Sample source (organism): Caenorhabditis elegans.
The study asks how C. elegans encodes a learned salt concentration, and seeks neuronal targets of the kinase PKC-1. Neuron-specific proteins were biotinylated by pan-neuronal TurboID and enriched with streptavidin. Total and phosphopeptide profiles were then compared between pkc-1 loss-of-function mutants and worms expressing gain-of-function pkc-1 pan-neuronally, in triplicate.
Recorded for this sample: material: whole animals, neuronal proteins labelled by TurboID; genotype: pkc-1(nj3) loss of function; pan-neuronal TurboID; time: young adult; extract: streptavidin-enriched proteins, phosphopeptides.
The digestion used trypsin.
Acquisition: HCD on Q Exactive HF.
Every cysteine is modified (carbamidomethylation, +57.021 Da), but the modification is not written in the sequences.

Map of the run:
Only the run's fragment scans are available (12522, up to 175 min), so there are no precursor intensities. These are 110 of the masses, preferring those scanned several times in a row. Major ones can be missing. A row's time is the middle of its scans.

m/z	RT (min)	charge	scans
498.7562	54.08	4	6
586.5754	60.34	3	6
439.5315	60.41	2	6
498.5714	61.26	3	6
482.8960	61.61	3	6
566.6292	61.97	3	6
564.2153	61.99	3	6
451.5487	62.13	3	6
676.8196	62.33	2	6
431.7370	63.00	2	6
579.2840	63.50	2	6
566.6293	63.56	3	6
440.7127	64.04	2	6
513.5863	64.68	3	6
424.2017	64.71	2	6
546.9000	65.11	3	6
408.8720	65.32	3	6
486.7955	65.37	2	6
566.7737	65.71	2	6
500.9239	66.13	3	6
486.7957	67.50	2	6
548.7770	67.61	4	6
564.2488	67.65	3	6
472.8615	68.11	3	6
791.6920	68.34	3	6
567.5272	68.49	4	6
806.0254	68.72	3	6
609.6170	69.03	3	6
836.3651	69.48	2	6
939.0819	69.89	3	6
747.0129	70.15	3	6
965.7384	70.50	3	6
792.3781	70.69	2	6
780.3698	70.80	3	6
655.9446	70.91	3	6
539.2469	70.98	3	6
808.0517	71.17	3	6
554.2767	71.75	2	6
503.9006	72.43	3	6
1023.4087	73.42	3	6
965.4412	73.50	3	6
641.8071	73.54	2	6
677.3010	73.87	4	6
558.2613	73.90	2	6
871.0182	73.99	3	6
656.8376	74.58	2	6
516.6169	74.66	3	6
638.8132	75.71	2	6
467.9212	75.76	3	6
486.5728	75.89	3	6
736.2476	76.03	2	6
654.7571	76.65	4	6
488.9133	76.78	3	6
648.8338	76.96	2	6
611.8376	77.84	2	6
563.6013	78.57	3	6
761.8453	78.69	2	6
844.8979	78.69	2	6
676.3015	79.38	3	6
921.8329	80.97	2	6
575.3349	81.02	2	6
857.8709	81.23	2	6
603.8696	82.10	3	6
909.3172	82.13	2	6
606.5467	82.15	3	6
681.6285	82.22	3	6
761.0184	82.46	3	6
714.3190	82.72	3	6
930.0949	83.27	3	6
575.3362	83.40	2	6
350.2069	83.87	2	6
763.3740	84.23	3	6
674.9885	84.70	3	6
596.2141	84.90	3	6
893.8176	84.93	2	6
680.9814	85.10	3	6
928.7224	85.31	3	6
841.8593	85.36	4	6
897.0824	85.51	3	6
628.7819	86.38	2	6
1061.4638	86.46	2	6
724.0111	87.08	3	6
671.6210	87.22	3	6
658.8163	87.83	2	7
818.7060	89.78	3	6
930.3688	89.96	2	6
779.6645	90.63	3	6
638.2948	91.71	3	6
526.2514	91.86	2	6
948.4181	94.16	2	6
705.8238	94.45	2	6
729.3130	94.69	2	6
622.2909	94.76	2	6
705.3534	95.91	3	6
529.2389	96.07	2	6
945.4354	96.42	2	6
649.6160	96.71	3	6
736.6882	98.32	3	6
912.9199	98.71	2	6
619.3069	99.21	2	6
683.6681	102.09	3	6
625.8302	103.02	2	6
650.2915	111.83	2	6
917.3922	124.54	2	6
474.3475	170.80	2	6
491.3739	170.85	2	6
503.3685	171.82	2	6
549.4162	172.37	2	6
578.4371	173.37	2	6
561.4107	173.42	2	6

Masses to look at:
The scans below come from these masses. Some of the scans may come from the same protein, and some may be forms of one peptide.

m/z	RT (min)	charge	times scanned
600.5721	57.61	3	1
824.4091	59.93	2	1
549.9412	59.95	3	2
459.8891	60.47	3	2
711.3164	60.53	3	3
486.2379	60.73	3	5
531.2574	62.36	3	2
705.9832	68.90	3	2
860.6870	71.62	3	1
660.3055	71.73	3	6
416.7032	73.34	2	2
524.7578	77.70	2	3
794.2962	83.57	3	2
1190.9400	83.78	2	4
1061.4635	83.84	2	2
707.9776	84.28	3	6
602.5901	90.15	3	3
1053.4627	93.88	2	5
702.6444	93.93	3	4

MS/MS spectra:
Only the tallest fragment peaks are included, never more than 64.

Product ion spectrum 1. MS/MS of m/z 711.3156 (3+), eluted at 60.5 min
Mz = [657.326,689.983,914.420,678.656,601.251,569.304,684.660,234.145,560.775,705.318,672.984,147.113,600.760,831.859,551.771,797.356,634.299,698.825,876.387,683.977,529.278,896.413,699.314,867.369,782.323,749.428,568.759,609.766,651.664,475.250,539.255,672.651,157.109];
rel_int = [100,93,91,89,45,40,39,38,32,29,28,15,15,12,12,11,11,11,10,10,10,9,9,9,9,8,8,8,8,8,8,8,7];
Marked peaks: y1 = 147.113 | y2 = 234.145 | y5-CH4SO = 475.250 | y5 = 539.255 | y10-H3PO4²⁺ = 560.775 | b5 = 569.304 | y10-H2O²⁺ = 600.760 | y10-NH3²⁺ = 601.251 | y10²⁺ = 609.766 | b11-H3PO4²⁺ = 634.299 | prec-H3PO4³⁺ = 678.656 | prec-CH4SO³⁺ = 689.983 | b12-H3PO4²⁺ = 698.825 | prec-H2O³⁺ = 705.318 | y13²⁺ = 782.323 | b13²⁺ = 797.356 | b14-H2O²⁺ = 831.859 | b15-H2O²⁺ = 867.369 | b15²⁺ = 876.387 | b8-H2O = 896.413 | b8 = 914.420
Putative peptide: RPTVDTEDQRS(+79.97)EVSAM(+15.99)SK
Estimated confidence: very likely
Source protein: Protein kinase domain-containing protein (hpo-34, Q93637)

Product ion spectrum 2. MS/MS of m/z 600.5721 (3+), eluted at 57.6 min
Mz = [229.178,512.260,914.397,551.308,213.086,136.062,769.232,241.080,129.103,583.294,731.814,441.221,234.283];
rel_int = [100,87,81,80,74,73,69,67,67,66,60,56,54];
Marked peaks: y3 = 441.221 | y4 = 512.260 | y5 = 583.294 | b6-H2O = 769.232 | y8 = 914.397
Putative peptide: RESS(+79.97)CSVDSEAAHER
Estimated confidence: toss-up
Other possibilities: RES(+79.97)SCSVDSEAAHER - long shot; RESSCS(+79.97)VDSEAAHER - long shot
Source protein: Protein kinase domain-containing protein (CELE_F46H5.2, Q20490)

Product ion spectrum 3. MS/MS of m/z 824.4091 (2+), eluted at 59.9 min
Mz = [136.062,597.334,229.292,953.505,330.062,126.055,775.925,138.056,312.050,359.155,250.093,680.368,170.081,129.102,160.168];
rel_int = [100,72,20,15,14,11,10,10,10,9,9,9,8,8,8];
Marked peaks: y1-H2O = 129.102 | b4 = 359.155 | y5 = 597.334 | y6-H3PO4 = 680.368 | b10-H3PO4 = 953.505
Putative peptide: ASAELAAQKT(+79.97)PPQQK
Estimated confidence: toss-up
Source protein: E3 SUMO-protein ligase gei-17 (gei-17, Q94361), if the peptide is right

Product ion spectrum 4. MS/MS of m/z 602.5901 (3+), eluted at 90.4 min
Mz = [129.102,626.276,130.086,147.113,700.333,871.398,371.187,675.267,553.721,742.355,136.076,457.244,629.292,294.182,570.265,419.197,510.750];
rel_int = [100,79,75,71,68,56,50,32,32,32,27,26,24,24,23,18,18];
Marked peaks: y1-H2O = 129.102 | y1-NH3 = 130.086 | immonium Y = 136.076 | y1 = 147.113 | y2 = 294.182 | b3-H3PO4 = 371.187 | y7²⁺ = 419.197 | y3 = 457.244 | b8²⁺ = 553.721 | b11-H3PO4²⁺ = 626.276 | y5 = 629.292 | b11²⁺ = 675.267 | y6 = 700.333 | b6-H3PO4 = 742.355 | b7-H3PO4 = 871.398
Putative peptide: RMT(+79.97)IEEEHAGDYFK
Estimated confidence: near certain
Source protein: Pyruvate kinase (pyk-1, O17836)

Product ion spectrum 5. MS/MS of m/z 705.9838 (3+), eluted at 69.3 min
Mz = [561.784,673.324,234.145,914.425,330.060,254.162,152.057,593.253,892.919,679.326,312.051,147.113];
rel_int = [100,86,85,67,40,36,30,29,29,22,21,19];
Marked peaks: y1 = 147.113 | y2 = 234.145 | b2 = 254.162 | y10-NH3²⁺ = 593.253 | prec-H3PO4³⁺ = 673.324 | b16-H3PO4²⁺ = 892.919 | b8 = 914.425
Putative peptide: RPTVDTEDQRSEVS(+79.97)AMSK
Estimated confidence: long shot
Other possibilities: RPTVDTEDQRS(+79.97)EVSAMSK - long shot; RPTVDT(+79.97)EDQRSEVSAMSK - long shot; RPT(+79.97)VDTEDQRSEVSAMSK - long shot
Source protein: Protein kinase domain-containing protein (hpo-34, Q93637), if the peptide is right

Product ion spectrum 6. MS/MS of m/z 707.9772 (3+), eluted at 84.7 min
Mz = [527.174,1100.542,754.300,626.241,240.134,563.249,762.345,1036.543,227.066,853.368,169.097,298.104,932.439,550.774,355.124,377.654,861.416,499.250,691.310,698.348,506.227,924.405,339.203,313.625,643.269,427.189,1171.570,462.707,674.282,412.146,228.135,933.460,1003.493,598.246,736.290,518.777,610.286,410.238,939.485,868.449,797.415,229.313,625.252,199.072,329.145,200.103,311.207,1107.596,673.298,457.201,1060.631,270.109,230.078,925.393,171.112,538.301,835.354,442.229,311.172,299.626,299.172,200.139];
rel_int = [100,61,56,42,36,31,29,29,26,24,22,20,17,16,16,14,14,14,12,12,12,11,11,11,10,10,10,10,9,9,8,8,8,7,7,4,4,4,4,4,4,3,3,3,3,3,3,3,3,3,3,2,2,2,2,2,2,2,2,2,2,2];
Marked peaks: internal AP = 169.097 | internal VA = 171.112 | internal AQ = 200.103 | internal VQ-CO = 200.139 | b2-H3PO4 = 227.066 | internal VQ = 228.135 | internal GGD = 230.078 | internal APA = 240.134 | b3-H3PO4 = 298.104 | internal QVA = 299.172 | internal APAA = 311.172 | internal GGDV = 329.145 | internal VAPA = 339.203 | b4-H3PO4 = 355.124 | internal PAAVA = 410.238 | b5-H3PO4 = 412.146 | y4-CH4SO = 442.229 | y5-CH4SO = 499.250 | y4 = 506.227 | y11-CH4SO²⁺ = 518.777 | b6-H3PO4 = 527.174 | internal PAAVAQ = 538.301 | y11²⁺ = 550.774 | y5 = 563.249 | b7-H3PO4 = 626.241 | y6-H2O = 673.298 | y6-NH3 = 674.282 | y6 = 691.310 | y7-CH4SO = 698.348 | b8-H3PO4 = 754.300 | y7 = 762.345 | y8-CH4SO = 797.415 | b9-H3PO4 = 853.368 | y8 = 861.416 | y9-CH4SO = 868.449 | b10-H3PO4 = 924.405 | y9 = 932.439 | y10-CH4SO = 939.485 | y10 = 1003.493 | y11-CH4SO = 1036.543 | y11 = 1100.542 | y12 = 1171.570
Putative peptide: (+42.01)-S(+79.97)DAGGDVQVAPAAVAQGPM(+15.99)DK
Estimated confidence: near certain
Source protein: Small ribosomal subunit protein eS12 (rps-12, P49196)

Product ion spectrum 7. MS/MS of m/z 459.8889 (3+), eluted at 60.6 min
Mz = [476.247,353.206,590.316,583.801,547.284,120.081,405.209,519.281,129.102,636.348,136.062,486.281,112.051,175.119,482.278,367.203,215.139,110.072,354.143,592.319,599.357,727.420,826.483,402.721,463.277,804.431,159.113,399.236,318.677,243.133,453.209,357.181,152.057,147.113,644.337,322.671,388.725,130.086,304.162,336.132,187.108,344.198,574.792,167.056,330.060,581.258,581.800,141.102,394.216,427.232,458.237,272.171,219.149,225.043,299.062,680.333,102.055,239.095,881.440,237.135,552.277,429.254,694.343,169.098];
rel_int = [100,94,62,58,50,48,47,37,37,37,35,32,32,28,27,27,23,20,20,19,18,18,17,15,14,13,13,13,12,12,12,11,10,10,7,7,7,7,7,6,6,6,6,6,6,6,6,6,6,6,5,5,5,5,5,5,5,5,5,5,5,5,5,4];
Marked peaks: immonium E = 102.055 | internal PA-CO = 141.102 | internal PA = 169.098 | y1 = 175.119 | a2 = 215.139 | b2 = 243.133 | y2 = 304.162 | b6-H3PO4²⁺ = 318.677 | y6²⁺ = 322.671 | y7-H3PO4²⁺ = 357.181 | b7-H3PO4²⁺ = 367.203 | b3 = 399.236 | b8-H3PO4²⁺ = 402.721 | y3 = 405.209 | prec-H3PO4³⁺ = 427.232 | y4-H2O = 458.237 | y4 = 476.247 | y10-H3PO4²⁺ = 519.281 | y5 = 547.284 | y11-H3PO4²⁺ = 583.801 | b6-H3PO4 = 636.348 | y6 = 644.337 | b8-H3PO4 = 804.431 | y9-H3PO4 = 881.440
Putative peptide: LERPAS(+79.97)PAATER
Estimated confidence: near certain
Source protein: Protein asunder (ints-13, O44500)

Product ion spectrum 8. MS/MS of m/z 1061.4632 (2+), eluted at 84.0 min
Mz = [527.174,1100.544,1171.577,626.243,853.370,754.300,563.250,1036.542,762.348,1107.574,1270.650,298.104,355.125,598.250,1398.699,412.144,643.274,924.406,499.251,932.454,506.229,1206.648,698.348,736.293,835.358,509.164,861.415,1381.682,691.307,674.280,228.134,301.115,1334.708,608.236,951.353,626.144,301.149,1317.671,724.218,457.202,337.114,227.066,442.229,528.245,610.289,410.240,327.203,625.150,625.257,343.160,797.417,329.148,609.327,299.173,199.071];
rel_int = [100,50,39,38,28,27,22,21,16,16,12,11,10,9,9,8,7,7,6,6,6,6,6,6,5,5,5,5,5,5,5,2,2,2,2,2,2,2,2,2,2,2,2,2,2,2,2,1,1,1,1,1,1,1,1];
The same neutral mass as scan 6, in a different charge state. Shared peaks include scan 6's y4, y5, y6, y7, y8, y9, y11 and y12.
Marked peaks: b2-H3PO4 = 227.066 | internal VQ = 228.134 | b3-H3PO4 = 298.104 | internal QVA = 299.173 | internal DAGG = 301.115 | internal VQV = 327.203 | internal GGDV = 329.148 | internal DVQ = 343.160 | b4-H3PO4 = 355.125 | internal PAAVA = 410.240 | b5-H3PO4 = 412.144 | y4-CH4SO = 442.229 | y5-CH4SO = 499.251 | y4 = 506.229 | b6-H3PO4 = 527.174 | y5 = 563.250 | b6 = 625.150 | b7-H3PO4 = 626.243 | y6-NH3 = 674.280 | y6 = 691.307 | y7-CH4SO = 698.348 | b7 = 724.218 | b8-H3PO4 = 754.300 | y7 = 762.348 | y8-CH4SO = 797.417 | b9-H3PO4 = 853.370 | y8 = 861.415 | b10-H3PO4 = 924.406 | y9 = 932.454 | b9 = 951.353 | y11-CH4SO = 1036.542 | y11 = 1100.544 | y12-CH4SO = 1107.574 | y12 = 1171.577 | y13-CH4SO = 1206.648 | y13 = 1270.650 | y14-CH4SO = 1334.708 | y14-NH3 = 1381.682 | y14 = 1398.699
Putative peptide: (+42.01)-S(+79.97)DAGGDVQVAPAAVAQGPM(+15.99)DK
Estimated confidence: near certain
Source protein: Small ribosomal subunit protein eS12 (rps-12, P49196)

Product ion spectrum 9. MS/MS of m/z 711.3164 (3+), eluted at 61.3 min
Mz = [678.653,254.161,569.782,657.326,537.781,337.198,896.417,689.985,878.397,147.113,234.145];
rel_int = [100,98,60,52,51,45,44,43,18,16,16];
Marked peaks: y1 = 147.113 | y2 = 234.145 | b2 = 254.161 | b3-H3PO4 = 337.198 | y10-CH4SO²⁺ = 537.781 | y10²⁺ = 569.782 | prec-H3PO4³⁺ = 678.653 | prec-CH4SO³⁺ = 689.985 | b8-H3PO4 = 896.417
Putative peptide: RPT(+79.97)VDTEDQRSEVSAM(+15.99)SK
Estimated confidence: toss-up
Other possibilities: RPTVDT(+79.97)EDQRSEVSAM(+15.99)SK - long shot
Source protein: Protein kinase domain-containing protein (hpo-34, Q93637)

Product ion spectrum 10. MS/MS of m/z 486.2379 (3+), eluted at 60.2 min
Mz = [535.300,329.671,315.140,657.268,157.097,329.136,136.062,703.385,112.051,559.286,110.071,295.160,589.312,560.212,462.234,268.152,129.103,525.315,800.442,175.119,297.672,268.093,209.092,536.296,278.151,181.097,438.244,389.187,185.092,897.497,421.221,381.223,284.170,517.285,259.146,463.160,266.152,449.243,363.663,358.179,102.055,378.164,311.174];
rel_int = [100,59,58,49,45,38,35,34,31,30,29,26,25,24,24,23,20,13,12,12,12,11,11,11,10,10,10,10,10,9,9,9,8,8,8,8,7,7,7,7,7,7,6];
Marked peaks: immonium H = 110.071 | y1-H2O = 129.103 | a2 = 157.097 | b2 = 185.092 | internal PPA = 266.152 | y5²⁺ = 268.152 | y2 = 284.170 | y6-NH3²⁺ = 295.160 | y3 = 381.223 | y4-NH3 = 421.221 | y4 = 438.244 | y9²⁺ = 449.243 | b5-H3PO4 = 462.234 | b4 = 463.160 | y5 = 535.300 | b6-H3PO4 = 559.286 | b5 = 560.212 | y6-NH3 = 589.312 | b6 = 657.268 | y7 = 703.385 | y8 = 800.442 | y9 = 897.497
Putative peptide: SPPT(+79.97)PPPPAPGPHK
Estimated confidence: toss-up
Other possibilities: S(+79.97)PPTPPPPAPGPHK - toss-up
Source protein: GBD/FH3 domain-containing protein (frl-1, A0A7R9SVK3)

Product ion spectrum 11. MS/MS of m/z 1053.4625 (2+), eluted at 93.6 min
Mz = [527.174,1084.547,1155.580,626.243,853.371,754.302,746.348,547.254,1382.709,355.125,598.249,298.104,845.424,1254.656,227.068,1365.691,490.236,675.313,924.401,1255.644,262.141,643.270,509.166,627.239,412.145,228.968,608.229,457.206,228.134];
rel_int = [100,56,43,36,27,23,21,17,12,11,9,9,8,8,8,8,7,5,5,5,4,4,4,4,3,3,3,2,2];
Relative to scan 6, the neutral mass is about 16.00 Da lighter. Moved by the same mass: scan 6's y4 to 490.236, y5 to 547.254, y6 to 675.313, y7 to 746.348, y8 to 845.424.
Marked peaks: b2-H3PO4 = 227.068 | internal VQ = 228.134 | y2 = 262.141 | b3-H3PO4 = 298.104 | b4-H3PO4 = 355.125 | b5-H3PO4 = 412.145 | y4 = 490.236 | b6-H3PO4 = 527.174 | y5 = 547.254 | b7-H3PO4 = 626.243 | y6 = 675.313 | y7 = 746.348 | b8-H3PO4 = 754.302 | y8 = 845.424 | b9-H3PO4 = 853.371 | b10-H3PO4 = 924.401 | y11 = 1084.547 | y12 = 1155.580 | y13 = 1254.656 | y14-NH3 = 1365.691 | y14 = 1382.709
Putative peptide: (+42.01)-S(+79.97)DAGGDVQVAPAAVAQGPMDK
Estimated confidence: near certain
Source protein: Small ribosomal subunit protein eS12 (rps-12, P49196)

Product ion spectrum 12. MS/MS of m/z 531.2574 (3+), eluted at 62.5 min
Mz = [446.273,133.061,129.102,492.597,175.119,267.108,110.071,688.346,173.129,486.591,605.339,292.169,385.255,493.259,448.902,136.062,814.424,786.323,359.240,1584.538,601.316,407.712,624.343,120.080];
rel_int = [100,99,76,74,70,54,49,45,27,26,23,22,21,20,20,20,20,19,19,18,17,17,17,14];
Marked peaks: immonium H = 110.071 | y1 = 175.119 | y5²⁺ = 292.169 | y3 = 359.240 | y8²⁺ = 407.712 | y4 = 446.273 | y12²⁺ = 605.339 | y8 = 814.424
Putative peptide: GGTS(+79.97)PGKLSGSHSAIR
Estimated confidence: likely
Other possibilities: GGT(+79.97)SPGKLSGSHSAIR - long shot
Source protein: Uncharacterized protein B0303.7 (B0303.7, P34258)

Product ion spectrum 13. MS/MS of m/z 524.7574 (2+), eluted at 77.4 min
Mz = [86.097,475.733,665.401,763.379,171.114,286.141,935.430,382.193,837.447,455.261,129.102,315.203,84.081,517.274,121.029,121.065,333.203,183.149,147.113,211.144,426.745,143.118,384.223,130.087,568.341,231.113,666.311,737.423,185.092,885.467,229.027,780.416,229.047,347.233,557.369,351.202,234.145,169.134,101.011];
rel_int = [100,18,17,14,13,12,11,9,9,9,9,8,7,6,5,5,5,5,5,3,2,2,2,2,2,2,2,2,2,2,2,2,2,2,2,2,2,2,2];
Marked peaks: immonium K-NH3 = 84.081 | immonium L/I = 86.097 | y1-H2O = 129.102 | y1-NH3 = 130.087 | a2 = 143.118 | y1 = 147.113 | b2 = 171.114 | internal PL-CO = 183.149 | internal PL = 211.144 | b3 = 286.141 | y3 = 315.203 | y7-H3PO4²⁺ = 333.203 | y7²⁺ = 382.193 | y4-H3PO4 = 384.223 | y5-H3PO4 = 455.261 | y6-H3PO4 = 568.341 | y7-H3PO4 = 665.401 | y7 = 763.379 | y9-H3PO4 = 837.447 | y9 = 935.430
Putative peptide: IGDPLAS(+79.97)PAK
Estimated confidence: near certain
Source protein: PB1 domain-containing protein (hpo-35, Q93726)

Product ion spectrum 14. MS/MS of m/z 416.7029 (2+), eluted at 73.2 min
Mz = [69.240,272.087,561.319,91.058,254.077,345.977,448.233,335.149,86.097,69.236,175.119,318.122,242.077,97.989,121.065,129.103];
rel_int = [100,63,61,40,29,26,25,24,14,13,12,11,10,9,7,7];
Marked peaks: immonium L/I = 86.097 | y1 = 175.119 | y2-NH3 = 318.122 | y2 = 335.149 | y3 = 448.233
Putative peptide: AESPICR
Estimated confidence: toss-up
Source protein: Protein kinase domain-containing protein (CELE_F46H5.2, Q20490), if the peptide is right

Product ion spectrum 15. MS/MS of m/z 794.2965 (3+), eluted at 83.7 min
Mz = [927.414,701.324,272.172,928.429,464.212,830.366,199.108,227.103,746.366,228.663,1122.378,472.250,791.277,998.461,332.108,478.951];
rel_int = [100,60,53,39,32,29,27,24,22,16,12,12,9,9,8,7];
Marked peaks: internal PE-CO = 199.108 | internal PE = 227.103 | y2 = 272.172 | internal TDD = 332.108 | y9²⁺ = 464.212 | y4 = 472.250 | y7 = 701.324 | b7-H3PO4 = 791.277 | y8 = 830.366 | y9 = 927.414 | y10 = 998.461 | b10-H3PO4 = 1122.378
Putative peptide: S(+79.97)QFSDDETDDYAPEGGDAEPR
Estimated confidence: toss-up
Other possibilities: SQFS(+79.97)DDETDDYAPEGGDAEPR - long shot
Source protein: Acidic leucine-rich nuclear phosphoprotein 32-related protein 1 (F33H2.3, O62220), if the peptide is right

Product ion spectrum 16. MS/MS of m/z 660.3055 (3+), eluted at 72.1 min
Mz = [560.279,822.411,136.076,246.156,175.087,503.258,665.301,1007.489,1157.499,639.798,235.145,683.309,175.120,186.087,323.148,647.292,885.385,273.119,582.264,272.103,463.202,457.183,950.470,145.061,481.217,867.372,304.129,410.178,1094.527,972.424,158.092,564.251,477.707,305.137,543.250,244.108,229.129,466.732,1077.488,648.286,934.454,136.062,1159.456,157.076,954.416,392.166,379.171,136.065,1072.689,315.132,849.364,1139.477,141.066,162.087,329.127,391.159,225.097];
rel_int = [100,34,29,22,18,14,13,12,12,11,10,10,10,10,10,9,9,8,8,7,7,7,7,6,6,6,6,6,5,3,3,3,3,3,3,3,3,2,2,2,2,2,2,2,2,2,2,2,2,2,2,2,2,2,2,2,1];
Marked peaks: no ion series assigned
Putative peptide: none found

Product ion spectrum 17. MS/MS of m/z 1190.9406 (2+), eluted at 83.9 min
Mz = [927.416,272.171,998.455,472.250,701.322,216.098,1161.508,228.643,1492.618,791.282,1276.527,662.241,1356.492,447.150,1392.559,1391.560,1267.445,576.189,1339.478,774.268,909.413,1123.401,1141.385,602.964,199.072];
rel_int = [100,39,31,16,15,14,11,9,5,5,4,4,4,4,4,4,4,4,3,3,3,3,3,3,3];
Marked peaks: b2-NH3 = 199.072 | b2 = 216.098 | y2 = 272.171 | y4 = 472.250 | b6-H3PO4 = 662.241 | y7 = 701.322 | b7-H3PO4 = 791.282 | y9-H2O = 909.413 | y9 = 927.416 | y10 = 998.455 | y11 = 1161.508 | y12 = 1276.527 | b12-H3PO4 = 1356.492 | y13 = 1391.560 | y13+i = 1392.559 | y14 = 1492.618
Putative peptide: SQFS(+79.97)DDETDDYAPEGGDAEPR
Estimated confidence: near certain
Source protein: Acidic leucine-rich nuclear phosphoprotein 32-related protein 1 (F33H2.3, O62220)

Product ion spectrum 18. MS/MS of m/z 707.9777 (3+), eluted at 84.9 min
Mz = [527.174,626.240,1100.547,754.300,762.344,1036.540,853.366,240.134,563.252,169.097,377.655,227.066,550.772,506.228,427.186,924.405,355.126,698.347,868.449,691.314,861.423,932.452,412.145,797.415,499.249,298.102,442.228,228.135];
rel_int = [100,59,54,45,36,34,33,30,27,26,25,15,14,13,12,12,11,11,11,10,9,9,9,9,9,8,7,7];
Same neutral mass as scan 8, at another charge. The peaks in common include scan 8's y4, y5, y6, y7, y8, y9 and y11.
Marked peaks: internal AP = 169.097 | b2-H3PO4 = 227.066 | internal VQ = 228.135 | internal APA = 240.134 | b3-H3PO4 = 298.102 | b4-H3PO4 = 355.126 | b5-H3PO4 = 412.145 | y4-CH4SO = 442.228 | y5-CH4SO = 499.249 | y4 = 506.228 | b6-H3PO4 = 527.174 | y11²⁺ = 550.772 | y5 = 563.252 | b7-H3PO4 = 626.240 | y6 = 691.314 | y7-CH4SO = 698.347 | b8-H3PO4 = 754.300 | y7 = 762.344 | y8-CH4SO = 797.415 | b9-H3PO4 = 853.366 | y8 = 861.423 | y9-CH4SO = 868.449 | b10-H3PO4 = 924.405 | y9 = 932.452 | y11-CH4SO = 1036.540 | y11 = 1100.547
Putative peptide: (+42.01)-S(+79.97)DAGGDVQVAPAAVAQGPM(+15.99)DK
Estimated confidence: near certain
Source protein: Small ribosomal subunit protein eS12 (rps-12, P49196)

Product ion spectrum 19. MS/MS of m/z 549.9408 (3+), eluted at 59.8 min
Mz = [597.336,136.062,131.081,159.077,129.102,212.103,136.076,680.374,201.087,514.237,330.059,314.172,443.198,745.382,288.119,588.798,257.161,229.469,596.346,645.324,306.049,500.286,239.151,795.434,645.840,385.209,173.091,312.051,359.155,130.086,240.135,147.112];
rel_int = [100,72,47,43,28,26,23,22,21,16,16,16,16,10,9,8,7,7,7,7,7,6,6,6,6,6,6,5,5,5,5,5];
Marked peaks: y1-H2O = 129.102 | y1-NH3 = 130.086 | a2 = 131.081 | y1 = 147.112 | b2 = 159.077 | internal AE-CO = 173.091 | internal AE = 201.087 | b3-H2O = 212.103 | y2-H2O = 257.161 | internal SAE = 288.119 | internal AEL = 314.172 | b4 = 359.155 | internal AELA = 385.209 | y4 = 500.286 | y10²⁺ = 588.798 | y11-H3PO4²⁺ = 596.346 | y5 = 597.336 | y11²⁺ = 645.324 | y6-H3PO4 = 680.374 | y13²⁺ = 745.382
Putative peptide: ASAELAAQKT(+79.97)PPQQK
Estimated confidence: near certain
Source protein: E3 SUMO-protein ligase gei-17 (gei-17, Q94361)

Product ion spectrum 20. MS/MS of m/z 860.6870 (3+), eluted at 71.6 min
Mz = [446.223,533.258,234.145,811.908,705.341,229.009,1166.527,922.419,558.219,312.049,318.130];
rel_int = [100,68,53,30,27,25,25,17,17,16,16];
Marked peaks: y2 = 234.145 | internal SET = 318.130 | y4 = 446.223 | y5 = 533.258 | b7 = 558.219 | y7 = 705.341 | y12 = 1166.527
Putative peptide: GAGDAADSSATTES(+79.97)LGTSSETASPDSK
Estimated confidence: long shot
Other possibilities: GAGDAADSS(+79.97)ATTESLGTSSETASPDSK - long shot; GAGDAADS(+79.97)SATTESLGTSSETASPDSK - long shot; GAGDAADSSAT(+79.97)TESLGTSSETASPDSK - long shot
Source protein: CSD domain-containing protein (cey-3, P91398), if the peptide is right

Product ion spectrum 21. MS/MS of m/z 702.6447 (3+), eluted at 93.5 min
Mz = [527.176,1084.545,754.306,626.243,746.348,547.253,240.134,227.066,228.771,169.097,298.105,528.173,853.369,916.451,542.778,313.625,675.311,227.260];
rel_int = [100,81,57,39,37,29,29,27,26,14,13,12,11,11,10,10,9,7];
The same neutral mass as scan 11, in a different charge state and at about the same time. Shared peaks include scan 11's y5, y6, y7 and y11.
Marked peaks: internal AP = 169.097 | b2-H3PO4 = 227.066 | internal APA = 240.134 | b3-H3PO4 = 298.105 | b6-H3PO4 = 527.176 | y11²⁺ = 542.778 | y5 = 547.253 | b7-H3PO4 = 626.243 | y6 = 675.311 | y7 = 746.348 | b9-H3PO4 = 853.369 | y9 = 916.451 | y11 = 1084.545
Putative peptide: (+42.01)-S(+79.97)DAGGDVQVAPAAVAQGPMDK
Estimated confidence: near certain
Source protein: Small ribosomal subunit protein eS12 (rps-12, P49196)

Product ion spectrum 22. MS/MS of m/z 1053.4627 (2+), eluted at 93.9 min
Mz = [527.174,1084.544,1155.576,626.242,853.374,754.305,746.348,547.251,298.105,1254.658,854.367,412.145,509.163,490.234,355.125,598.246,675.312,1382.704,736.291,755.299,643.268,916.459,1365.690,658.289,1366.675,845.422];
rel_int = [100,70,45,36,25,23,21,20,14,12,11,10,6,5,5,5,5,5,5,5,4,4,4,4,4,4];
Same precursor as scan 11 and at about the same time. Recurring here: scan 11's y5, y6, y7, y8, y11, y12, y13 and y14.
Marked peaks: b3-H3PO4 = 298.105 | b4-H3PO4 = 355.125 | b5-H3PO4 = 412.145 | y4 = 490.234 | b6-H3PO4 = 527.174 | y5 = 547.251 | b7-H3PO4 = 626.242 | y6-NH3 = 658.289 | y6 = 675.312 | y7 = 746.348 | b8-H3PO4 = 754.305 | y8 = 845.422 | b9-H3PO4 = 853.374 | y9 = 916.459 | y11 = 1084.544 | y12 = 1155.576 | y13 = 1254.658 | y14-NH3 = 1365.690 | y14 = 1382.704
Putative peptide: (+42.01)-S(+79.97)DAGGDVQVAPAAVAQGPMDK
Estimated confidence: near certain
Source protein: Small ribosomal subunit protein eS12 (rps-12, P49196)

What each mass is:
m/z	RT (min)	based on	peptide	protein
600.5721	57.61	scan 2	RESS(+79.97)CSVDSEAAHER (site uncertain)	Protein kinase domain-containing protein (Q20490)
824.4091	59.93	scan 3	ASAELAAQKT(+79.97)PPQQK (uncertain)	gei-17, if the peptide is right
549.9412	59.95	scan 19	ASAELAAQKT(+79.97)PPQQK	gei-17
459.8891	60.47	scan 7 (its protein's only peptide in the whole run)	LERPAS(+79.97)PAATER	ints-13 (rests on one peptide)
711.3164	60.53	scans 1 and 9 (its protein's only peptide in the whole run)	RPTVDTEDQRS(+79.97)EVSAM(+15.99)SK	hpo-34 (rests on one peptide)
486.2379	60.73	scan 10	SPPT(+79.97)PPPPAPGPHK (site uncertain)	frl-1
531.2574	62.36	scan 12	GGTS(+79.97)PGKLSGSHSAIR (site uncertain)	B0303.7
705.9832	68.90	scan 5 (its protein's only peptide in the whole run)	RPTVDTEDQRSEVS(+79.97)AMSK (only a guess)	hpo-34, if the peptide is right (rests on one peptide)
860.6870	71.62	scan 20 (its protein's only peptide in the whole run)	GAGDAADSSATTES(+79.97)LGTSSETASPDSK (only a guess)	cey-3, if the peptide is right (rests on one peptide)
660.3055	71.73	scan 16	unknown	-
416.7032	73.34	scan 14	AESPICR (only a guess)	Protein kinase domain-containing protein (Q20490), if the peptide is right
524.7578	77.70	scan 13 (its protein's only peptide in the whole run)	IGDPLAS(+79.97)PAK	hpo-35 (rests on one peptide)
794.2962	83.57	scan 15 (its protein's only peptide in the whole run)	S(+79.97)QFSDDETDDYAPEGGDAEPR (uncertain)	F33H2.3, if the peptide is right (rests on one peptide)
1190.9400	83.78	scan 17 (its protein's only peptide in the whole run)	SQFS(+79.97)DDETDDYAPEGGDAEPR	F33H2.3 (rests on one peptide)
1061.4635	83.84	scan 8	(+42.01)-S(+79.97)DAGGDVQVAPAAVAQGPM(+15.99)DK	rps-12
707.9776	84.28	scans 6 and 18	(+42.01)-S(+79.97)DAGGDVQVAPAAVAQGPM(+15.99)DK	rps-12
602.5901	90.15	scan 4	RMT(+79.97)IEEEHAGDYFK	pyk-1
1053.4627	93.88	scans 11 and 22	(+42.01)-S(+79.97)DAGGDVQVAPAAVAQGPMDK	rps-12
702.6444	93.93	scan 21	(+42.01)-S(+79.97)DAGGDVQVAPAAVAQGPMDK	rps-12